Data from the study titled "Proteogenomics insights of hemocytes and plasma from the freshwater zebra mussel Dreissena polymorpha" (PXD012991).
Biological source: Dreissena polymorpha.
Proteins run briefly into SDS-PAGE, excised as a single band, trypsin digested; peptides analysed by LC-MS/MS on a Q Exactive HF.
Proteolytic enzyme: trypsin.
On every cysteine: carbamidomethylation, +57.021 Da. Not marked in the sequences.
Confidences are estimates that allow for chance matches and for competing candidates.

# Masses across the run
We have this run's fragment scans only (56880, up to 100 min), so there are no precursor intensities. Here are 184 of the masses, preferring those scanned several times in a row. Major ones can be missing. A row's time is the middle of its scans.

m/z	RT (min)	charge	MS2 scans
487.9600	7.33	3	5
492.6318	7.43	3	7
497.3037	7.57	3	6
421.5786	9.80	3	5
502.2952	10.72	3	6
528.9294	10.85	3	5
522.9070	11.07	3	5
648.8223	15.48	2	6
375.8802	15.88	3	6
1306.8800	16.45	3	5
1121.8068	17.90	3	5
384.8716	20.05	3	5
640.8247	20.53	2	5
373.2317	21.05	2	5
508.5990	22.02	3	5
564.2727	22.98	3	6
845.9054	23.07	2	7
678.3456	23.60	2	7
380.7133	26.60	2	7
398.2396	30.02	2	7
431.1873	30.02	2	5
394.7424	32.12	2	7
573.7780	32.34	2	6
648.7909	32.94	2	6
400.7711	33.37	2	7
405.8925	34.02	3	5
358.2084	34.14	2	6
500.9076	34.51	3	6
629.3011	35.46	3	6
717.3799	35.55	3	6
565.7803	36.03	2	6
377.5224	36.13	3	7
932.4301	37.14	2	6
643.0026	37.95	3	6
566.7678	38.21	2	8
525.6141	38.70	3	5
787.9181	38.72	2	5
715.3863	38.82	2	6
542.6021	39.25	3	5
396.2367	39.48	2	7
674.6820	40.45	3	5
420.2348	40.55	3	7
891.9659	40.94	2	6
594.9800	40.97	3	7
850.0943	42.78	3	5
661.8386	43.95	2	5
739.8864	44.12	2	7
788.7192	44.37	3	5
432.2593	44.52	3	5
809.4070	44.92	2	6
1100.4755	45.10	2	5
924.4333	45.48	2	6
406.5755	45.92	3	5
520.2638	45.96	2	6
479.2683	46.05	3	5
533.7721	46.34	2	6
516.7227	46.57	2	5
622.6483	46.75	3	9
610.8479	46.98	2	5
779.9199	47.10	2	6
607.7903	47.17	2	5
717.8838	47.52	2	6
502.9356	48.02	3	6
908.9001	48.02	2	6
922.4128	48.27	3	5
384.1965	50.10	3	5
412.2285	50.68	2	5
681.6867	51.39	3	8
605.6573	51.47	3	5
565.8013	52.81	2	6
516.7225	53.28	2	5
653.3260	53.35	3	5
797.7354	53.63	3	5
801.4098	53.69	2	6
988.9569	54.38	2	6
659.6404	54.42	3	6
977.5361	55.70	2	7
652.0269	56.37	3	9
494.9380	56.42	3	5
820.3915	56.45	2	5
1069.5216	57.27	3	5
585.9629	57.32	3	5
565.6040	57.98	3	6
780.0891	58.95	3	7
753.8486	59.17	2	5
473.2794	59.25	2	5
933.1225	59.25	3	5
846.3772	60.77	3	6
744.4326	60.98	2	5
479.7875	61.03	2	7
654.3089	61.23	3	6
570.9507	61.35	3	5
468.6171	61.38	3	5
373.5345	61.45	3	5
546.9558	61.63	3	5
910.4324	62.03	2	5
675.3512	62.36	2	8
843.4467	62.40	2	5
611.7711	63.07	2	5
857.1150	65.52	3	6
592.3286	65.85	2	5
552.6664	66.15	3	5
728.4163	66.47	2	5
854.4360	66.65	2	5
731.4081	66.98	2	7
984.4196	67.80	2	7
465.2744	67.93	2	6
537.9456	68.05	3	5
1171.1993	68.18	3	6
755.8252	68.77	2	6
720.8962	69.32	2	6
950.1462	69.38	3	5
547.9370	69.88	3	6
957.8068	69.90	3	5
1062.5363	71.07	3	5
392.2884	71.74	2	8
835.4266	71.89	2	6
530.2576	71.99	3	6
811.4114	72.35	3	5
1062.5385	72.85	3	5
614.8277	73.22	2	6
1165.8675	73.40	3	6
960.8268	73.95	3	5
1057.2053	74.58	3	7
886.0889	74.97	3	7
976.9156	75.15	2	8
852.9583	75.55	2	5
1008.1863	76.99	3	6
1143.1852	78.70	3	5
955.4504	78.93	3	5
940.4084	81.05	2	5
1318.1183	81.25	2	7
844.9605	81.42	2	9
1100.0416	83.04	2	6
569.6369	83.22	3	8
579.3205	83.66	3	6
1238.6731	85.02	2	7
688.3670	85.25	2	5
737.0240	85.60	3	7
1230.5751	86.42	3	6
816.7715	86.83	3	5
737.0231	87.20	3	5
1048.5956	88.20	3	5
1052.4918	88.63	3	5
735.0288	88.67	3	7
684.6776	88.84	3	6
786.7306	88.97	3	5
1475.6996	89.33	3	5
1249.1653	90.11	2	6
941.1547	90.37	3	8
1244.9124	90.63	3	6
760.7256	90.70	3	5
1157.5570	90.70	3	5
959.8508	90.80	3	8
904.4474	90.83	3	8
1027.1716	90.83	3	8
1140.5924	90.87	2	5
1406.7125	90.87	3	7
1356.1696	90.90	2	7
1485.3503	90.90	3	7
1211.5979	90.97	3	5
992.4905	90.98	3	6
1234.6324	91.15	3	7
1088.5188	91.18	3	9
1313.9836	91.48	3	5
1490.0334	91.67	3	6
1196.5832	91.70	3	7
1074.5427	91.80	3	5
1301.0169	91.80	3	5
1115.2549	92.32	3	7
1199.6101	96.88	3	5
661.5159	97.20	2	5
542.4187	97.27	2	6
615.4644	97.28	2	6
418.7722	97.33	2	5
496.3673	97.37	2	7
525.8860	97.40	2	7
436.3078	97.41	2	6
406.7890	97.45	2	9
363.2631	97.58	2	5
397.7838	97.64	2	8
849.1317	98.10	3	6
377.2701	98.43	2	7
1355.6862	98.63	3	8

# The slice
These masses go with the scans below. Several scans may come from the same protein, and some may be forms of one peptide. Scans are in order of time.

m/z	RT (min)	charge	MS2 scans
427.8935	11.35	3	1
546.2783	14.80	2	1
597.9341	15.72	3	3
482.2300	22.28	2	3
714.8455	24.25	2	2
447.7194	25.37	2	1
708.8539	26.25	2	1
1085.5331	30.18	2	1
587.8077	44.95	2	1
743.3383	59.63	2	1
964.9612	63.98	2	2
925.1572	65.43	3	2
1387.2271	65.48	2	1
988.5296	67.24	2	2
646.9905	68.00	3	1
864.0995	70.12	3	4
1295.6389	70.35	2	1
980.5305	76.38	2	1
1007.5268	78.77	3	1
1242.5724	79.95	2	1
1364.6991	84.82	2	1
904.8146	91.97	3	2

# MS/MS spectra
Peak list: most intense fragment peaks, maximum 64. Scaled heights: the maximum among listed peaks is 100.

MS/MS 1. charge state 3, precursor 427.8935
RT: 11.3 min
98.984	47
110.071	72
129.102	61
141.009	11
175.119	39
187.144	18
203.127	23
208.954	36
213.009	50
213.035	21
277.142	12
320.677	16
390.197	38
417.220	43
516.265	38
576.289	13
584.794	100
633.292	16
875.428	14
Explained peaks: 175.119 is y(1) | 417.220 is y(3) | 633.292 is y(5) | 875.428 is y(7) | 516.265 is y(8)++ | 584.794 is y(9)++ | 390.197 is y(9)+++ | 110.071 is imm H
Putative peptide: IHRLETDNQR (prob. 0.98)
From: DNA repair protein XRCC4 (DPMN_007934, A0A9D4RWV1)

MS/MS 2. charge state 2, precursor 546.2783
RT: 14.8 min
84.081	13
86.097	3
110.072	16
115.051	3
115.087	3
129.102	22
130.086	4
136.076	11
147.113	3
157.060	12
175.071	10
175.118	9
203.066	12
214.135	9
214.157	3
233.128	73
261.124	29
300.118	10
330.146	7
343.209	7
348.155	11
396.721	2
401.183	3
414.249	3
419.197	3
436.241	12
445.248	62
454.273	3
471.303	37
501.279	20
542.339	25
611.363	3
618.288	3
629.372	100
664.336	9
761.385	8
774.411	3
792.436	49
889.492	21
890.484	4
Explained peaks: 147.113 is y(1) | 471.303 is y(4) | 542.339 is y(5) | 629.372 is y(6) | 792.436 is y(7) | 396.721 is y(7)++ | 889.492 is y(8) | 445.248 is y(8)++ | 203.066 is b(2) | 300.118 is b(3) | 129.102 is y(1)-H2O | 130.086 is y(1)-NH3 | 454.273 is y(4)-NH3 | 611.363 is y(6)-H2O | 436.241 is y(8)-H2O++ | 175.071 is a(2) | 233.128 is internal-PY-CO | 261.124 is internal-PY | 330.146 is internal-PYS-H2O | 348.155 is internal-PYS | 84.081 is imm K-NH3 | 136.076 is imm Y
Putative peptide: SDPYSAPARK (prob. 0.99)
From: Vinculin (DPMN_012852, A0A9D4N7T8)

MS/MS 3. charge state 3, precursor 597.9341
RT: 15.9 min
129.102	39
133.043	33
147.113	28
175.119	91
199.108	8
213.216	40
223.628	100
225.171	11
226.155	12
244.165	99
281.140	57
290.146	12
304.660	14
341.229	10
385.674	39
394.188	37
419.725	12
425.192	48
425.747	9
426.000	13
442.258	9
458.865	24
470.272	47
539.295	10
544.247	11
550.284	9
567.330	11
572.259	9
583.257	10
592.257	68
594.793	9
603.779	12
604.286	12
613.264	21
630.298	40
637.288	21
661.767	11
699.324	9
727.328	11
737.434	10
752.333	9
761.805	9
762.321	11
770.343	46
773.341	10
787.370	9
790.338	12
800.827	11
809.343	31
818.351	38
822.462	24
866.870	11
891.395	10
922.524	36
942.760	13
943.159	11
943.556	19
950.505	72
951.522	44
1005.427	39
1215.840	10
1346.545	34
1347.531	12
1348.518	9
Explained peaks: 175.119 is y(1) | 290.146 is y(2) | 223.628 is y(3)++ | 281.140 is y(4)++ | 787.370 is y(6) | 394.188 is y(6)++ | 661.767 is y(10)++ | 761.805 is y(12)++ | 818.351 is y(13)++ | 341.229 is b(3) | 470.272 is b(4) | 630.298 is b(5) | 790.338 is b(6) | 1005.427 is b(8) | 1346.545 is b(11) | 809.343 is b(13)++ | 544.247 is y(4)-NH3 | 770.343 is y(6)-NH3 | 385.674 is y(6)-NH3++ | 800.827 is b(13)-NH3++ | 592.257 is precursor-NH3+++ | 133.043 is imm C(cam)
Putative peptide: RIAECCTNPEDRDR (prob. 0.99)
From: Vinculin (DPMN_012852, A0A9D4N7T8)

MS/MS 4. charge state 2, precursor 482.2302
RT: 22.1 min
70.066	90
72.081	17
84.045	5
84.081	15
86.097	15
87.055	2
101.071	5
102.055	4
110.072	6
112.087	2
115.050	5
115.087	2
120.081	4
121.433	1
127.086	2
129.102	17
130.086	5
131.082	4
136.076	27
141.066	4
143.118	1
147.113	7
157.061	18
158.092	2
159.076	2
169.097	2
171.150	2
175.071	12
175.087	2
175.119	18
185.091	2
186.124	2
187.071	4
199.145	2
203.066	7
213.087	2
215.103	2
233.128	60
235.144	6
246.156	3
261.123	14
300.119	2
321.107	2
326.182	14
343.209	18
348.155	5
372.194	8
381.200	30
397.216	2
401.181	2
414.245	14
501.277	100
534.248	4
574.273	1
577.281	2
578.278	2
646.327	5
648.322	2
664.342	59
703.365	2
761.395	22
Against scan 2, this peptide measures about 128.10 Da lighter. The peaks in common include scan 2's b(2) and b(3). Shifted by that mass: that scan's y(4) to 343.209 (y(3) here), y(5) to 414.245 (y(4) here), y(6) to 501.277 (y(5) here), y(7) to 664.342 (y(6) here), y(8) to 761.395 (y(7) here).
Explained peaks: 175.119 is y(1) | 246.156 is y(2) | 343.209 is y(3) | 414.245 is y(4) | 501.277 is y(5) | 664.342 is y(6) | 761.395 is y(7) | 381.200 is y(7)++ | 203.066 is b(2) | 300.119 is b(3) | 158.092 is y(1)-NH3 | 326.182 is y(3)-NH3 | 397.216 is y(4)-NH3 | 646.327 is y(6)-H2O | 372.194 is y(7)-H2O++ | 175.071 is a(2) | 131.082 is internal-SA-CO | 141.066 is internal-SA-H2O | 159.076 is internal-SA | 169.097 is internal-AP | 185.091 is internal-DP-CO | 213.087 is internal-DP | 233.128 is internal-PY-CO | 261.123 is internal-PY | 348.155 is internal-PYS | 70.066 is imm P | 112.087 is imm R-NH3 | 136.076 is imm Y
Putative peptide: SDPYSAPAR (prob. 0.99)
From: Vinculin (DPMN_012852, A0A9D4N7T8)

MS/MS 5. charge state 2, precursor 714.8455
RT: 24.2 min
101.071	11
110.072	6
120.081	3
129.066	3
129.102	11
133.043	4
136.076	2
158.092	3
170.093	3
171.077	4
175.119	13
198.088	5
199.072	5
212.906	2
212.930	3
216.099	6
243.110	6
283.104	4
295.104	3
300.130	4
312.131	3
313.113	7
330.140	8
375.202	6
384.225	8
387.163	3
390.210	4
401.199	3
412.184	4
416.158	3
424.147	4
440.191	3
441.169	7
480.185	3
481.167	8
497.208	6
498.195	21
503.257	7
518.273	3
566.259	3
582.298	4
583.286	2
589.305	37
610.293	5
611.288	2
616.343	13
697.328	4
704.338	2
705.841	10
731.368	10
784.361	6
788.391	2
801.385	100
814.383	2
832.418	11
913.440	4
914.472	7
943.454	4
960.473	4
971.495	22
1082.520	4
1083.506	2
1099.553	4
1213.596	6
Explained peaks: 175.119 is y(1) | 390.210 is y(3) | 518.273 is y(4) | 589.305 is y(5) | 704.338 is y(6) | 801.385 is y(7) | 401.199 is y(7)++ | 914.472 is y(8) | 971.495 is y(9) | 1099.553 is y(10) | 1213.596 is y(11) | 216.099 is b(2) | 330.140 is b(3) | 158.092 is y(1)-NH3 | 784.361 is y(7)-NH3 | 1082.520 is y(10)-NH3 | 198.088 is b(2)-H2O | 199.072 is b(2)-NH3 | 312.131 is b(3)-H2O | 313.113 is b(3)-NH3 | 440.191 is b(4)-H2O | 441.169 is b(4)-NH3 | 497.208 is b(5)-H2O | 498.195 is b(5)-NH3 | 610.293 is b(6)-H2O | 611.288 is b(6)-NH3 | 101.071 is a(1) | 705.841 is precursor-H2O++ | 243.110 is internal-NQ | 300.130 is internal-NQG | 387.163 is internal-SNQG | 412.184 is internal-PDAQ
Putative peptide: QSNQGIPDAQTNR (prob. 0.99)
From: Vinculin (DPMN_012852, A0A9D4N7T8)

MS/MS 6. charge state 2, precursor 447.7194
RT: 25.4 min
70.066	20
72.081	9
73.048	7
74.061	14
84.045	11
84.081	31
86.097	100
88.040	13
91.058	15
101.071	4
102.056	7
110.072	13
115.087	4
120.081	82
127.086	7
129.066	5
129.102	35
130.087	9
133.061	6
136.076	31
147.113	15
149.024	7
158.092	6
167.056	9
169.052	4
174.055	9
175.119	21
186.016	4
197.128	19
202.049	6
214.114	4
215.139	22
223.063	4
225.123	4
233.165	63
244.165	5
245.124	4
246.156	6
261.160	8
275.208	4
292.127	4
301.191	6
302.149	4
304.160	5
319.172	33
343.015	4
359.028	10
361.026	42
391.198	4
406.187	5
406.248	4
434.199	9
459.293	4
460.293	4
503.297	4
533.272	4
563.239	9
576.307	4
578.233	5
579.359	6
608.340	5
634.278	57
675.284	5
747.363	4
Explained peaks: 175.119 is y(1) | 319.172 is y(3) | 434.199 is y(4) | 563.239 is y(5) | 634.278 is y(6) | 747.363 is y(7) | 261.160 is b(2) | 158.092 is y(1)-NH3 | 245.124 is y(2)-NH3 | 302.149 is y(3)-NH3 | 233.165 is a(2) | 84.045 is imm E-H2O | 86.097 is imm L/I | 88.040 is imm D | 102.056 is imm E | 120.081 is imm F
Putative peptide: FIAEDGSR (prob. 0.99)
From: Cytochrome P450 (DPMN_191085, A0A9D3Y1S4)

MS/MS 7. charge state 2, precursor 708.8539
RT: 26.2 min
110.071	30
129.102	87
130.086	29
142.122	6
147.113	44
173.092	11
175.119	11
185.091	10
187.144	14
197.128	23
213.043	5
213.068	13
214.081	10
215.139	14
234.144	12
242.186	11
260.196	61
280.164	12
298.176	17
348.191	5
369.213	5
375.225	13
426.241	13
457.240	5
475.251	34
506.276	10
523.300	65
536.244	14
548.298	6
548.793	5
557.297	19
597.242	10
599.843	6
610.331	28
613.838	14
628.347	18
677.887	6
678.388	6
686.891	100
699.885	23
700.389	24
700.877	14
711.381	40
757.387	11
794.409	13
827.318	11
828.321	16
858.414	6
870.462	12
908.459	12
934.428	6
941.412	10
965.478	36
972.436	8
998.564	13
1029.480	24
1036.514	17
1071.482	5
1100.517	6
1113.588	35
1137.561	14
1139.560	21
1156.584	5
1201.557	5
Explained peaks: 175.119 is y(1) | 523.300 is y(5) | 610.331 is y(6) | 711.381 is y(7) | 858.414 is y(8) | 1029.480 is y(10) | 1100.517 is y(11) | 1201.557 is y(12) | 215.139 is b(2) | 506.276 is y(5)-NH3 | 908.459 is y(9)-CH4SO | 965.478 is y(10)-CH4SO | 1036.514 is y(11)-CH4SO | 1137.561 is y(12)-CH4SO | 197.128 is b(2)-H2O | 298.176 is b(3)-H2O | 369.213 is b(4)-H2O | 187.144 is a(2)
Putative peptide: LTTAGNM[+15.9949]TSPPGPR picked at isotope +1 (prob. 0.99)
From: Cytochrome P450 (DPMN_191085, A0A9D3Y1S4)

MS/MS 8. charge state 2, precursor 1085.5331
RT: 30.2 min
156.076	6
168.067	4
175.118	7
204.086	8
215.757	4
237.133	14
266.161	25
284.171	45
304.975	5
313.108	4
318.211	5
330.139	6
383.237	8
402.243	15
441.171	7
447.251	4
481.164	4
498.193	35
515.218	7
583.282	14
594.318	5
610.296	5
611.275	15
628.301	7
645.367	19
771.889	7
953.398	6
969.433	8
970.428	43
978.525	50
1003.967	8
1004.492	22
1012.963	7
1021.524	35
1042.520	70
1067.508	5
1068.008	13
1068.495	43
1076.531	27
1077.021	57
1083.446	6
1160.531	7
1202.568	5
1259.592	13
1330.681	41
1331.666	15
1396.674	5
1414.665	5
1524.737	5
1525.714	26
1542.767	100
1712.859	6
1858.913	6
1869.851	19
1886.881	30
Compared with scan 5, the neutral mass is about 741.38 Da heavier. The peaks in common include that scan's b(3). Moved by the same mass, divided by the ion's charge: scan 5's y(5) to 1330.681 (y(11) here), y(7) to 1542.767 (y(13) here), y(7)++ to 771.889 (y(13)++ here), y(9) to 1712.859 (y(15) here).
Explained peaks: 284.171 is y(2) | 383.237 is y(3) | 645.367 is y(5) | 1330.681 is y(11) | 1542.767 is y(13) | 771.889 is y(13)++ | 1712.859 is y(15) | 330.139 is b(3) | 515.218 is b(5) | 628.301 is b(6) | 1525.714 is b(14) | 1886.881 is b(17) | 266.161 is y(2)-H2O | 1524.737 is y(13)-H2O | 313.108 is b(3)-NH3 | 441.171 is b(4)-NH3 | 498.193 is b(5)-NH3 | 610.296 is b(6)-H2O | 611.275 is b(6)-NH3 | 1869.851 is b(17)-NH3 | 1003.967 is b(18)-NH3++ | 1076.531 is precursor-H2O++ | 1077.021 is precursor-NH3++ | 237.133 is internal-VH
Putative peptide: QSNQGIPDAQTNRDYVVHK (prob. 0.99)
From: Vinculin (DPMN_012852, A0A9D4N7T8)

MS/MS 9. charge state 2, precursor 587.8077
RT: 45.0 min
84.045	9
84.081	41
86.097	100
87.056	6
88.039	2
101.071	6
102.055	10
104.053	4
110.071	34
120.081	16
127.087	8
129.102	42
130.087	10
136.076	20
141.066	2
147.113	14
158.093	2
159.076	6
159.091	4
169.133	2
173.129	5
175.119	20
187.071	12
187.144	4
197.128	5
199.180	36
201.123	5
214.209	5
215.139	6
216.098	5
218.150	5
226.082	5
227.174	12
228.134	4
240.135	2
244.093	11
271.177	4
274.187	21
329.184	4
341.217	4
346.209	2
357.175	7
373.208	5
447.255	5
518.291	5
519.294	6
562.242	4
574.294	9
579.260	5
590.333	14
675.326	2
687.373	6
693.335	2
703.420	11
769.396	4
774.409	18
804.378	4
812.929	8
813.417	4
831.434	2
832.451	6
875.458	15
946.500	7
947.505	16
Explained peaks: 175.119 is y(1) | 274.187 is y(2) | 574.294 is y(5) | 687.373 is y(6) | 774.409 is y(7) | 875.458 is y(8) | 187.071 is b(2) | 158.093 is y(1)-NH3 | 159.076 is a(2) | 84.045 is imm E-H2O | 86.097 is imm L/I | 87.056 is imm N | 88.039 is imm D | 102.055 is imm E
Putative peptide: GELTSLNADVR (prob. 0.99)
From: Cytochrome P450 (DPMN_191085, A0A9D3Y1S4)

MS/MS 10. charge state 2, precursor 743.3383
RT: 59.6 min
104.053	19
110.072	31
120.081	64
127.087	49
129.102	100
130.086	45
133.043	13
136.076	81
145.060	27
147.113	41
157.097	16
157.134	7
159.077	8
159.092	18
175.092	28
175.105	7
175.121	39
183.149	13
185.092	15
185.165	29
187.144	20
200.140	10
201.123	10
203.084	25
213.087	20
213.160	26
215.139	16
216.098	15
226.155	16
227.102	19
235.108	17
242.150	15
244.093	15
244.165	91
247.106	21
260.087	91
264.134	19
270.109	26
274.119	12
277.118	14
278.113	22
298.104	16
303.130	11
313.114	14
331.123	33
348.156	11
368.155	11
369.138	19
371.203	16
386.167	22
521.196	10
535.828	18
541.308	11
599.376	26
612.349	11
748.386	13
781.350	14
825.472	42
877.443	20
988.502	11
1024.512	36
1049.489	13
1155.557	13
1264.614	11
Explained peaks: 147.113 is y(1) | 244.165 is y(2) | 748.386 is y(6) | 877.443 is y(7) | 1024.512 is y(8) | 1155.557 is y(9) | 145.060 is b(2) | 260.087 is b(3) | 331.123 is b(4) | 129.102 is y(1)-H2O | 130.086 is y(1)-NH3 | 226.155 is y(2)-H2O | 313.114 is b(4)-H2O | 303.130 is a(4) | 244.093 is internal-GDA | 521.196 is internal-ENYN | 104.053 is imm M | 120.081 is imm F | 136.076 is imm Y
Putative peptide: SGDAMFENYNIPK (prob. 0.99)
From: Cytochrome P450 (DPMN_191085, A0A9D3Y1S4)
Likely also present: TTYAMVFDTM[+15.9949]CNYAGLHSK (3+), giving 371.203 is y(3) | 541.308 is y(5) | 612.349 is y(6) | 1049.489 is y(9)

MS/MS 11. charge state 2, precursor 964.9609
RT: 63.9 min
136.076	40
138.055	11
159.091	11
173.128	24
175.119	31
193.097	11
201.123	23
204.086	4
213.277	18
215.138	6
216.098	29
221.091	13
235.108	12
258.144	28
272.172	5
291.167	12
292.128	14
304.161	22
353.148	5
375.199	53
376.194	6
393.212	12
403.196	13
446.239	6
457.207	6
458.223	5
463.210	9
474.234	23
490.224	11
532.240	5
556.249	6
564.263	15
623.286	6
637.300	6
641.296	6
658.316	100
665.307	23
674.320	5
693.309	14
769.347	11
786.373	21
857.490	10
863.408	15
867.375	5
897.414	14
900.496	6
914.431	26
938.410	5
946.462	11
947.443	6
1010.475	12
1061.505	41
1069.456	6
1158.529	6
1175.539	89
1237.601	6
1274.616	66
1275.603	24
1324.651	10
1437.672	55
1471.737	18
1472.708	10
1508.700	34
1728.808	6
Explained peaks: 175.119 is y(1) | 304.161 is y(2) | 556.249 is y(4) | 693.309 is y(5) | 863.408 is y(7) | 1010.475 is y(8) | 1237.601 is y(10) | 1324.651 is y(11) | 1471.737 is y(12) | 216.098 is b(2) | 458.223 is b(4) | 674.320 is b(6)-H2O
Putative peptide: NTEIFSNLFGIHHDER (prob. 0.90)
From: Cytochrome P450 (DPMN_191085, A0A9D3Y1S4)

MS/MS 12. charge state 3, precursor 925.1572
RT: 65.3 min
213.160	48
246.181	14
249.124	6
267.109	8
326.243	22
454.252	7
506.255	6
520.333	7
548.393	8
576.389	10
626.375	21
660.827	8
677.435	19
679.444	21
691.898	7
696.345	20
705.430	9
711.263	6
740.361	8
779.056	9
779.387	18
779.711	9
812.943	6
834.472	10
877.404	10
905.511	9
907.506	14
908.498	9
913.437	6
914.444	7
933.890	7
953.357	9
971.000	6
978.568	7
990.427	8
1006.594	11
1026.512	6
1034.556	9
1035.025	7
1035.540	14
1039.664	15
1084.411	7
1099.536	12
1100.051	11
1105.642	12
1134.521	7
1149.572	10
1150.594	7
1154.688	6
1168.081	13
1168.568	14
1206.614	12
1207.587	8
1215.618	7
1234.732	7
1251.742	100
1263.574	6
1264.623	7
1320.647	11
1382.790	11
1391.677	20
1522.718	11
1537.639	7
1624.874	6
Explained peaks: 246.181 is y(2) | 1039.664 is y(9) | 520.333 is y(9)++ | 1154.688 is y(10) | 1251.742 is y(11) | 626.375 is y(11)++ | 1382.790 is y(12) | 691.898 is y(12)++ | 1624.874 is y(15) | 812.943 is y(15)++ | 1035.025 is y(19)++ | 1099.536 is y(20)++ | 1168.081 is y(21)++ | 213.160 is b(2) | 326.243 is b(3) | 576.389 is b(5) | 705.430 is b(6) | 834.472 is b(7) | 905.511 is b(8) | 1034.556 is b(9) | 1149.572 is b(10) | 1206.614 is b(11) | 1320.647 is b(12) | 660.827 is b(12)++ | 1391.677 is b(13) | 696.345 is b(13)++ | 1522.718 is b(14) | 1264.623 is b(23)++ | 1234.732 is y(11)-NH3 | 1026.512 is y(19)-NH3++ | 1215.618 is y(22)-H2O++ | 548.393 is a(5) | 677.435 is a(6) | 267.109 is internal-HE
Putative peptide: LVILHEEAEDGNAMPDLSRPIQVVK (prob. 0.99)
From: Vinculin (DPMN_012852, A0A9D4N7T8)
Likely also present: IVFTSTFLNNTNCEQEHSFTTER (3+), giving 506.255 is y(4) | 740.361 is y(6) | 1134.521 is y(9) | 1537.639 is y(12)

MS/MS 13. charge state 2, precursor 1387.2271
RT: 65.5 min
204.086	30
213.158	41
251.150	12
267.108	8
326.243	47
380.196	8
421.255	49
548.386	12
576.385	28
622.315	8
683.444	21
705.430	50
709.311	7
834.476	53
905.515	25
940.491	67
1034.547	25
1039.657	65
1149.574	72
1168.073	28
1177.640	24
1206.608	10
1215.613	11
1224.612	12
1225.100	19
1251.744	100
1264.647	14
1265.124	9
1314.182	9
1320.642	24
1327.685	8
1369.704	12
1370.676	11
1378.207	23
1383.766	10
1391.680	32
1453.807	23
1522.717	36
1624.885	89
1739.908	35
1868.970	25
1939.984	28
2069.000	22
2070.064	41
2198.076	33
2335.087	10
The same neutral mass as scan 12, in a different charge state and at about the same time. Shared peaks include scan 12's b(12), b(13), b(14), b(23)++, y(9), y(11), y(15) and y(21)++.
Explained peaks: 683.444 is y(6) | 1039.657 is y(9) | 1251.744 is y(11) | 1453.807 is y(13) | 1624.885 is y(15) | 1739.908 is y(16) | 1868.970 is y(17) | 1939.984 is y(18) | 2069.000 is y(19) | 2198.076 is y(20) | 1168.073 is y(21)++ | 1224.612 is y(22)++ | 213.158 is b(2) | 326.243 is b(3) | 576.385 is b(5) | 705.430 is b(6) | 834.476 is b(7) | 905.515 is b(8) | 1034.547 is b(9) | 1149.574 is b(10) | 1206.608 is b(11) | 1320.642 is b(12) | 1391.680 is b(13) | 1522.717 is b(14) | 1264.647 is b(23)++ | 1314.182 is b(24)++ | 1215.613 is y(22)-H2O++ | 1378.207 is precursor-H2O++ | 251.150 is internal-LH | 267.108 is internal-HE | 380.196 is internal-LHE
Putative peptide: LVILHEEAEDGNAMPDLSRPIQVVK (prob. 0.99)
From: Vinculin (DPMN_012852, A0A9D4N7T8)

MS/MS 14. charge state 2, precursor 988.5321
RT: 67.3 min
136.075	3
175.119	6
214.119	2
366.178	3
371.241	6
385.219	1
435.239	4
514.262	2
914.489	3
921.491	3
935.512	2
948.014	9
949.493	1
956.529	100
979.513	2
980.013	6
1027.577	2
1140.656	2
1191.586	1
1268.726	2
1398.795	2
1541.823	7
Explained peaks: 175.119 is y(1) | 435.239 is y(3) | 949.493 is y(8) | 385.219 is b(3) | 514.262 is b(4) | 914.489 is b(8) | 1027.577 is b(9) | 1140.656 is b(10) | 1268.726 is b(11) | 1541.823 is b(14) | 371.241 is y(3)-CH4SO | 1398.795 is y(13)-CH4SO | 956.529 is precursor-CH4SO++ | 979.513 is precursor-H2O++ | 980.013 is precursor-NH3++
Putative peptide: RVEESSILLLQASDM[+15.9949]LR (prob. 0.99)
From: Vinculin (DPMN_012852, A0A9D4N7T8)

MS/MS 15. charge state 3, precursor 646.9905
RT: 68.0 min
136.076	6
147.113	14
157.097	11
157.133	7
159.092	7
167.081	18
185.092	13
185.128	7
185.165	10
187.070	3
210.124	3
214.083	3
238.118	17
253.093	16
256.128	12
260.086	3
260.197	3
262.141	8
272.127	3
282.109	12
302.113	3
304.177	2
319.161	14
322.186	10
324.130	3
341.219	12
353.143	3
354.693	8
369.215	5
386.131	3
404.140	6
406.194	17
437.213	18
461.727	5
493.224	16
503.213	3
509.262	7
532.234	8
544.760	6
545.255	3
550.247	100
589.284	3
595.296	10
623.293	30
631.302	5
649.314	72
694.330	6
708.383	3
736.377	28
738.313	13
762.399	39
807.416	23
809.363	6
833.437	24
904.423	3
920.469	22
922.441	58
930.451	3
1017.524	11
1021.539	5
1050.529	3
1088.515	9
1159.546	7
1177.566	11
Explained peaks: 147.113 is y(1) | 262.141 is y(2) | 319.161 is y(3) | 406.194 is y(4) | 493.224 is y(5) | 550.247 is y(6) | 649.314 is y(7) | 762.399 is y(8) | 833.437 is y(9) | 920.469 is y(10) | 1017.524 is y(11) | 509.262 is y(11)++ | 185.128 is b(2) | 322.186 is b(3) | 437.213 is b(4) | 623.293 is b(5) | 736.377 is b(6) | 807.416 is b(7) | 922.441 is b(8) | 461.727 is b(8)++ | 1177.566 is b(11) | 589.284 is b(11)++ | 532.234 is y(6)-H2O | 631.302 is y(7)-H2O | 304.177 is b(3)-H2O | 904.423 is b(8)-H2O | 1088.515 is b(10)-H2O | 544.760 is b(10)-H2O++ | 1159.546 is b(11)-H2O | 157.133 is a(2) | 595.296 is a(5) | 708.383 is a(6) | 157.097 is internal-VG | 167.081 is internal-PS-H2O | 185.092 is internal-PS | 187.070 is internal-AD | 238.118 is internal-PSA-H2O | 253.093 is internal-HD | 256.128 is internal-PSA | 260.086 is internal-SGD | 302.113 is internal-DW | 324.130 is internal-AHD | 341.219 is internal-ALVG | 369.215 is internal-PSAL | 159.092 is imm W
Putative peptide: LAHDWLADPSALVGSSGDK (prob. 0.99)
From: Vinculin (DPMN_012852, A0A9D4N7T8)

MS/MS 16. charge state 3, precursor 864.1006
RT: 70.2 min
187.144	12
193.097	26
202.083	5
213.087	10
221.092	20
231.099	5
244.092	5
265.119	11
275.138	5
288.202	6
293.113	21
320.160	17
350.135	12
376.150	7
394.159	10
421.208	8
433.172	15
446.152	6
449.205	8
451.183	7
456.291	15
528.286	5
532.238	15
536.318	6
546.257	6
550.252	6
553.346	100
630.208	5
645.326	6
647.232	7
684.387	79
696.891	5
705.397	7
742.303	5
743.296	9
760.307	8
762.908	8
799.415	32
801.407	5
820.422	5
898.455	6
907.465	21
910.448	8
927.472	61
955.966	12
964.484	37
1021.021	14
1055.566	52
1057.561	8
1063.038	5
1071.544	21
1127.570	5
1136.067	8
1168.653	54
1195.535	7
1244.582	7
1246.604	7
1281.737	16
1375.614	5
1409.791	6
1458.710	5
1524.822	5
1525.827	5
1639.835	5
Explained peaks: 288.202 is y(2) | 456.291 is y(4) | 553.346 is y(5) | 684.387 is y(6) | 799.415 is y(7) | 927.472 is y(8) | 1055.566 is y(9) | 528.286 is y(9)++ | 1168.653 is y(10) | 1281.737 is y(11) | 1409.791 is y(12) | 705.397 is y(12)++ | 1524.822 is y(13) | 762.908 is y(13)++ | 1639.835 is y(14) | 820.422 is y(14)++ | 907.465 is y(16)++ | 964.484 is y(17)++ | 1021.021 is y(18)++ | 1071.544 is y(19)++ | 1136.067 is y(20)++ | 320.160 is b(3) | 449.205 is b(4) | 550.252 is b(5) | 536.318 is y(5)-NH3 | 910.448 is y(8)-NH3 | 696.891 is y(12)-NH3++ | 898.455 is y(16)-H2O++ | 955.966 is y(17)-NH3++ | 1063.038 is y(19)-NH3++ | 532.238 is b(5)-H2O | 645.326 is b(6)-H2O | 421.208 is a(4) | 193.097 is internal-GY-CO | 202.083 is internal-NS | 213.087 is internal-ET-H2O | 221.092 is internal-GY | 231.099 is internal-ET | 244.092 is internal-DQ | 265.119 is internal-YE-CO | 293.113 is internal-YE | 350.135 is internal-GYE | 376.150 is internal-YET-H2O | 394.159 is internal-YET | 446.152 is internal-SDDQ | 451.183 is internal-GYET | 1525.827 is y(13) 13C
Putative peptide: VGYETINSSDDQILKQDMPPALR (prob. 0.99)
From: Vinculin (DPMN_012852, A0A9D4N7T8)

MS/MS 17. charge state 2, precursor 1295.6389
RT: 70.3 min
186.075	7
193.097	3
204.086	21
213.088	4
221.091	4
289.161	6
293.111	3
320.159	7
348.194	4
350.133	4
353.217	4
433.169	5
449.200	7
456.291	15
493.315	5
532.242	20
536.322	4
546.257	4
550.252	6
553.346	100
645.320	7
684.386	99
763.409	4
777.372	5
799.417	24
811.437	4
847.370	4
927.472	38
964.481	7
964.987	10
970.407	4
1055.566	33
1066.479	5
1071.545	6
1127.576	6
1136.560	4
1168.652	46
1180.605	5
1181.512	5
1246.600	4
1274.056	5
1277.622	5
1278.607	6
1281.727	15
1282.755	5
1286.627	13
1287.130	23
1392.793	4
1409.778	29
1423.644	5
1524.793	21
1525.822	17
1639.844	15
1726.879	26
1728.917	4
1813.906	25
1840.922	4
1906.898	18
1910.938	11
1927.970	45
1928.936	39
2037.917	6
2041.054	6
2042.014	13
The same neutral mass as scan 16, in a different charge state and at about the same time. The peaks in common include scan 16's y(9), y(10), y(11), y(12), y(13), y(14), y(17)++ and y(19)++.
Explained peaks: 456.291 is y(4) | 553.346 is y(5) | 684.386 is y(6) | 799.417 is y(7) | 927.472 is y(8) | 1055.566 is y(9) | 1168.652 is y(10) | 1281.727 is y(11) | 1409.778 is y(12) | 1524.793 is y(13) | 1639.844 is y(14) | 1726.879 is y(15) | 1813.906 is y(16) | 1927.970 is y(17) | 964.481 is y(17)++ | 2041.054 is y(18) | 1071.545 is y(19)++ | 320.159 is b(3) | 449.200 is b(4) | 550.252 is b(5) | 777.372 is b(7) | 1066.479 is b(10) | 1181.512 is b(11) | 1906.898 is b(17) | 2037.917 is b(18) | 536.322 is y(5)-NH3 | 1392.793 is y(12)-NH3 | 811.437 is y(14)-H2O++ | 1910.938 is y(17)-NH3 | 1127.576 is y(20)-NH3++ | 532.242 is b(5)-H2O | 645.320 is b(6)-H2O | 847.370 is b(8)-NH3 | 1286.627 is precursor-H2O++ | 1287.130 is precursor-NH3++ | 193.097 is internal-GY-CO | 221.091 is internal-GY | 293.111 is internal-YE | 350.133 is internal-GYE | 964.987 is y(17)++ 13C
Putative peptide: VGYETINSSDDQILKQDMPPALR (prob. 0.99)
From: Vinculin (DPMN_012852, A0A9D4N7T8)

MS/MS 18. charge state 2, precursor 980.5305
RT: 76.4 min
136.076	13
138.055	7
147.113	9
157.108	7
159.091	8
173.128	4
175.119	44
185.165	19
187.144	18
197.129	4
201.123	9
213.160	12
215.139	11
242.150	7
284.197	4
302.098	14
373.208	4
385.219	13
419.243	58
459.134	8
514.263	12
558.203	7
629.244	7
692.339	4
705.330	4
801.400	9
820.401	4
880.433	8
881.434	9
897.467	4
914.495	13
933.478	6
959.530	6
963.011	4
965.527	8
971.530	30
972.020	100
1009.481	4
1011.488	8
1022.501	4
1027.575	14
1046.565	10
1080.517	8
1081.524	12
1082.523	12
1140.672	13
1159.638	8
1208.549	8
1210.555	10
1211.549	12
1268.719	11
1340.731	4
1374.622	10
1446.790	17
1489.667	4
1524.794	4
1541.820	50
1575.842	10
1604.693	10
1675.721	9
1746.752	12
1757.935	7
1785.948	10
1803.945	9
Relative to scan 14, this peptide measures about 16.00 Da lighter. Shared peaks include scan 14's b(3), b(4), b(8), b(9), b(10), b(11), b(14) and y(1). Moved by the same mass: that scan's y(3) to 419.243, y(8) to 933.478.
Explained peaks: 175.119 is y(1) | 419.243 is y(3) | 692.339 is y(6) | 820.401 is y(7) | 933.478 is y(8) | 1046.565 is y(9) | 1159.638 is y(10) | 1446.790 is y(13) | 1575.842 is y(14) | 1803.945 is y(16) | 385.219 is b(3) | 514.263 is b(4) | 801.400 is b(7) | 914.495 is b(8) | 1027.575 is b(9) | 1140.672 is b(10) | 1268.719 is b(11) | 1541.820 is b(14) | 1785.948 is b(16) | 157.108 is y(1)-H2O | 897.467 is b(8)-NH3 | 1524.794 is b(14)-NH3 | 1757.935 is a(16) | 971.530 is precursor-H2O++ | 972.020 is precursor-NH3++ | 173.128 is internal-SI-CO | 201.123 is internal-SI | 242.150 is internal-LQ
Putative peptide: RVEESSILLLQASDMLR (prob. 0.99)
From: Vinculin (DPMN_012852, A0A9D4N7T8)

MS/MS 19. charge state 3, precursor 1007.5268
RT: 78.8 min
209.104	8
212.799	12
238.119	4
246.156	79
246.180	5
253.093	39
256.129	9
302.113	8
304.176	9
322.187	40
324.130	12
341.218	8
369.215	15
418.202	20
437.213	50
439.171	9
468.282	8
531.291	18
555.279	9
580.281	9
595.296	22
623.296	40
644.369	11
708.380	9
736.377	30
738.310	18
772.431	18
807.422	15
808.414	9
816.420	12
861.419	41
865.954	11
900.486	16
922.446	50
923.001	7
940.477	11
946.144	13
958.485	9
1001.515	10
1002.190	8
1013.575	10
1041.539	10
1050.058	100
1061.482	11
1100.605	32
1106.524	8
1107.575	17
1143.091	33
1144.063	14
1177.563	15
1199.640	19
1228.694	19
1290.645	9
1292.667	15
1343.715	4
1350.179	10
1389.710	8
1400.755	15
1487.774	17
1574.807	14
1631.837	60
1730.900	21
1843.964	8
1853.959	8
Relative to scan 15, this peptide measures about 1081.61 Da heavier. The peaks in common include that scan's b(3), b(4), b(5), b(6), b(7), b(8) and b(11). Moved by the same mass: scan 15's y(1) to 1228.694 (y(11) here), y(3) to 1400.755 (y(13) here), y(4) to 1487.774 (y(14) here), y(5) to 1574.807 (y(15) here), y(6) to 1631.837 (y(16) here).
Explained peaks: 246.156 is y(2) | 418.202 is y(4) | 531.291 is y(5) | 644.369 is y(6) | 772.431 is y(7) | 900.486 is y(8) | 1013.575 is y(9) | 1100.605 is y(10) | 1228.694 is y(11) | 1343.715 is y(12) | 1400.755 is y(13) | 1487.774 is y(14) | 1574.807 is y(15) | 1631.837 is y(16) | 816.420 is y(16)++ | 1730.900 is y(17) | 865.954 is y(17)++ | 1843.964 is y(18) | 1001.515 is y(20)++ | 1050.058 is y(21)++ | 1107.575 is y(22)++ | 1143.091 is y(23)++ | 1199.640 is y(24)++ | 1292.667 is y(25)++ | 1350.179 is y(26)++ | 946.144 is y(27)+++ | 322.187 is b(3) | 437.213 is b(4) | 623.296 is b(5) | 736.377 is b(6) | 807.422 is b(7) | 922.446 is b(8) | 1106.524 is b(10) | 1177.563 is b(11) | 1290.645 is b(12) | 1389.710 is b(13) | 1041.539 is y(21)-NH3++ | 304.176 is b(3)-H2O | 580.281 is b(11)-H2O++ | 595.296 is a(5) | 708.380 is a(6) | 209.104 is internal-AH | 238.119 is internal-PSA-H2O | 253.093 is internal-HD | 256.129 is internal-PSA | 302.113 is internal-DW | 324.130 is internal-AHD | 341.218 is internal-ALVG | 369.215 is internal-PSAL | 439.171 is internal-HDW | 468.282 is internal-PSALV
Putative peptide: LAHDWLADPSALVGSSGDKSLQQILGDAR (prob. 0.90)
From: Vinculin (DPMN_012852, A0A9D4N7T8)

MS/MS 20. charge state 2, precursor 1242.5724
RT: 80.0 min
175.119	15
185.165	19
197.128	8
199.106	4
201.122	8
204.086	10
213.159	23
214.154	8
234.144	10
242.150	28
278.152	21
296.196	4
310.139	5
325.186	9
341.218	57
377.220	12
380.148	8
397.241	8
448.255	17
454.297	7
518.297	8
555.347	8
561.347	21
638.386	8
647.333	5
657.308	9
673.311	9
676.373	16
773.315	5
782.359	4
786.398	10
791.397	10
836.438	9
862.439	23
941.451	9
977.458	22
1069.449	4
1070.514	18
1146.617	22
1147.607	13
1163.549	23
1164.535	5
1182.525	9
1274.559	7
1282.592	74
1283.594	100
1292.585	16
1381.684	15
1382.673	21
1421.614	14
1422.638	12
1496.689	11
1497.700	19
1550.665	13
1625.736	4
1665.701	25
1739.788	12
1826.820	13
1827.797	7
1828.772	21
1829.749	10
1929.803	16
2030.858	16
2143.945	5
Explained peaks: 278.152 is y(2) | 377.220 is y(3) | 448.255 is y(4) | 561.347 is y(5) | 676.373 is y(6) | 791.397 is y(7) | 862.439 is y(8) | 977.458 is y(9) | 1163.549 is y(10) | 1292.585 is y(11) | 1421.614 is y(12) | 1550.665 is y(13) | 1665.701 is y(14) | 1828.772 is y(15) | 1929.803 is y(16) | 2030.858 is y(17) | 2143.945 is y(18) | 213.159 is b(2) | 341.218 is b(3) | 454.297 is b(4) | 555.347 is b(5) | 1274.559 is y(11)-H2O | 638.386 is b(6)-H2O | 185.165 is a(2) | 214.154 is internal-LQ-CO | 242.150 is internal-LQ | 380.148 is internal-TYD
Putative peptide: VLQLTTYDEEEWDADDLAVMK (prob. 0.99)
From: Vinculin (DPMN_012852, A0A9D4N7T8)

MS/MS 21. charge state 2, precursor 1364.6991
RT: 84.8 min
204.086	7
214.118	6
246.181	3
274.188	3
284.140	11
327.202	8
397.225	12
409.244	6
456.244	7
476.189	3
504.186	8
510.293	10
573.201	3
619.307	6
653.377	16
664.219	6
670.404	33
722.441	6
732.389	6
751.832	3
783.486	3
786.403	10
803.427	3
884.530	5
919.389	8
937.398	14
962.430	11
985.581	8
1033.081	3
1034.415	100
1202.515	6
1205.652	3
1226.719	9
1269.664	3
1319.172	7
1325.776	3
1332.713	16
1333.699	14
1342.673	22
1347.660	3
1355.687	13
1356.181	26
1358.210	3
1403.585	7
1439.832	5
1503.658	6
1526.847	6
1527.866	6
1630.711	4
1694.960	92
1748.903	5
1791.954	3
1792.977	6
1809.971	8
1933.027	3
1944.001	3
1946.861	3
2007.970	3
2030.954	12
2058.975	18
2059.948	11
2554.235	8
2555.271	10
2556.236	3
Explained peaks: 246.181 is y(2) | 409.244 is y(3) | 510.293 is y(4) | 722.441 is y(6) | 214.118 is b(2) | 327.202 is b(3) | 456.244 is b(4) | 619.307 is b(5) | 732.389 is b(6) | 803.427 is b(7) | 1205.652 is y(10)-CH4SO | 1748.903 is y(15)-CH4SO | 1933.027 is y(17)-CH4SO | 786.403 is b(7)-NH3 | 1332.713 is precursor-CH4SO++ | 1356.181 is precursor-NH3++
Putative peptide: NVLEYLAITEVVDRM[+15.9949]EDLVTYVK (prob. 0.90)
From: Vinculin (DPMN_012852, A0A9D4N7T8)

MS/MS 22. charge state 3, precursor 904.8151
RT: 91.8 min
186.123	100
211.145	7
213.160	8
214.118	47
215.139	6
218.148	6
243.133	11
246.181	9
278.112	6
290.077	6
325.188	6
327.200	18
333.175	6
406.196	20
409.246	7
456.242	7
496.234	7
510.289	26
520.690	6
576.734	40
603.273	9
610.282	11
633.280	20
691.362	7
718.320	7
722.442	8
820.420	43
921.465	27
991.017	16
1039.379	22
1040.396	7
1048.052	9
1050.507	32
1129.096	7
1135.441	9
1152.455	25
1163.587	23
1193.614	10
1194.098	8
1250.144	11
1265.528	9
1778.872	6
Against scan 21, this peptide measures about 15.96 Da lighter. Shared peaks include scan 21's b(2), b(3), b(4), y(2), y(3), y(4) and y(6).
Explained peaks: 246.181 is y(2) | 409.246 is y(3) | 510.289 is y(4) | 722.442 is y(6) | 991.017 is y(17)++ | 1129.096 is y(19)++ | 1193.614 is y(20)++ | 1250.144 is y(21)++ | 214.118 is b(2) | 327.200 is b(3) | 456.242 is b(4) | 1778.872 is y(15)-H2O | 186.123 is a(2) | 213.160 is internal-VL | 215.139 is internal-IT | 243.133 is internal-LE | 406.196 is internal-LEY
Putative peptide: NVLEYLAITEVVDRMEDLVTYVK (prob. 0.90)
From: Vinculin (DPMN_012852, A0A9D4N7T8)
Likely also present: CETSGNFENLLVALLETPINYDAK (3+), giving 218.148 is y(2) | 333.175 is y(3) | 610.282 is y(5) | 820.420 is y(7) | 921.465 is y(8) | 1039.379 is b(9) | 1050.507 is y(9) | 1152.455 is b(10) | 1163.587 is y(10)

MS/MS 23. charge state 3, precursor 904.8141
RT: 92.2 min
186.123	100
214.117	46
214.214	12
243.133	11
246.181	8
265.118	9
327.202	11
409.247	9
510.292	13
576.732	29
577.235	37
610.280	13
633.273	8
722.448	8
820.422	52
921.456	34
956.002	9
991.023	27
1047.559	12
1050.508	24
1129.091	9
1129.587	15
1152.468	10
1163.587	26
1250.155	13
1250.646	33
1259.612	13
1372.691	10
The same precursor as scan 22 and at about the same time. The peaks in common include scan 22's b(3), y(2), y(3), y(4), y(6), y(17)++, y(19)++ and y(21)++.
Explained peaks: 246.181 is y(2) | 409.247 is y(3) | 510.292 is y(4) | 722.448 is y(6) | 991.023 is y(17)++ | 1047.559 is y(18)++ | 1129.091 is y(19)++ | 1250.155 is y(21)++ | 214.117 is b(2) | 327.202 is b(3) | 1129.587 is b(10)-NH3 | 186.123 is a(2) | 243.133 is internal-LE | 265.118 is internal-TY | 1250.646 is y(21)++ 13C
Putative peptide: NVLEYLAITEVVDRMEDLVTYVK (prob. 0.90)
From: Vinculin (DPMN_012852, A0A9D4N7T8)

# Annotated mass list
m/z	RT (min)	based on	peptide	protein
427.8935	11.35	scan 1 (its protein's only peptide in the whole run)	IHRLETDNQR	DNA repair protein XRCC4 (A0A9D4RWV1) (rests on one peptide)
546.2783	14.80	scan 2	SDPYSAPARK	Vinculin (A0A9D4N7T8)
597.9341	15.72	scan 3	RIAECCTNPEDRDR	Vinculin (A0A9D4N7T8)
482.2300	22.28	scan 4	SDPYSAPAR	Vinculin (A0A9D4N7T8)
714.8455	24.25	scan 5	QSNQGIPDAQTNR	Vinculin (A0A9D4N7T8)
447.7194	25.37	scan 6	FIAEDGSR	Cytochrome P450 (A0A9D3Y1S4)
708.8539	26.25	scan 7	LTTAGNM[+15.9949]TSPPGPR picked at isotope +1	Cytochrome P450 (A0A9D3Y1S4)
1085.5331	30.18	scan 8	QSNQGIPDAQTNRDYVVHK	Vinculin (A0A9D4N7T8)
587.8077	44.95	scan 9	GELTSLNADVR	Cytochrome P450 (A0A9D3Y1S4)
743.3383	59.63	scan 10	SGDAMFENYNIPK	Cytochrome P450 (A0A9D3Y1S4)
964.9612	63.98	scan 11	NTEIFSNLFGIHHDER	Cytochrome P450 (A0A9D3Y1S4)
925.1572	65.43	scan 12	LVILHEEAEDGNAMPDLSRPIQVVK	Vinculin (A0A9D4N7T8)
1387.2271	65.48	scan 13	LVILHEEAEDGNAMPDLSRPIQVVK	Vinculin (A0A9D4N7T8)
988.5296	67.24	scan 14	RVEESSILLLQASDM[+15.9949]LR	Vinculin (A0A9D4N7T8)
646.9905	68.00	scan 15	LAHDWLADPSALVGSSGDK	Vinculin (A0A9D4N7T8)
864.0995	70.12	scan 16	VGYETINSSDDQILKQDMPPALR	Vinculin (A0A9D4N7T8)
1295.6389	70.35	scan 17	VGYETINSSDDQILKQDMPPALR	Vinculin (A0A9D4N7T8)
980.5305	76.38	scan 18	RVEESSILLLQASDMLR	Vinculin (A0A9D4N7T8)
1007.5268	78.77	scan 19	LAHDWLADPSALVGSSGDKSLQQILGDAR	Vinculin (A0A9D4N7T8)
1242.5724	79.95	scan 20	VLQLTTYDEEEWDADDLAVMK	Vinculin (A0A9D4N7T8)
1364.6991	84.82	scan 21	NVLEYLAITEVVDRM[+15.9949]EDLVTYVK	Vinculin (A0A9D4N7T8)
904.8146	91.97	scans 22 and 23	NVLEYLAITEVVDRMEDLVTYVK	Vinculin (A0A9D4N7T8)

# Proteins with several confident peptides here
- Scans 2, 3, 4, 5, 8, 12, 13, 14, 15, 16, 17, 18, 19, 20, 21, 22 and 23: 12 peptides of Vinculin (DPMN_012852, A0A9D4N7T8). These scans cover residues 4-28, 37-86, 120-142, 197-215, 226-246 and 258-300 of its 1009 residues.
- Scans 6, 7, 9, 10 and 11: 5 peptides of Cytochrome P450 (DPMN_191085, A0A9D3Y1S4). These scans cover residues 38-51, 342-352, 386-414 and 427-434 of its 512 residues.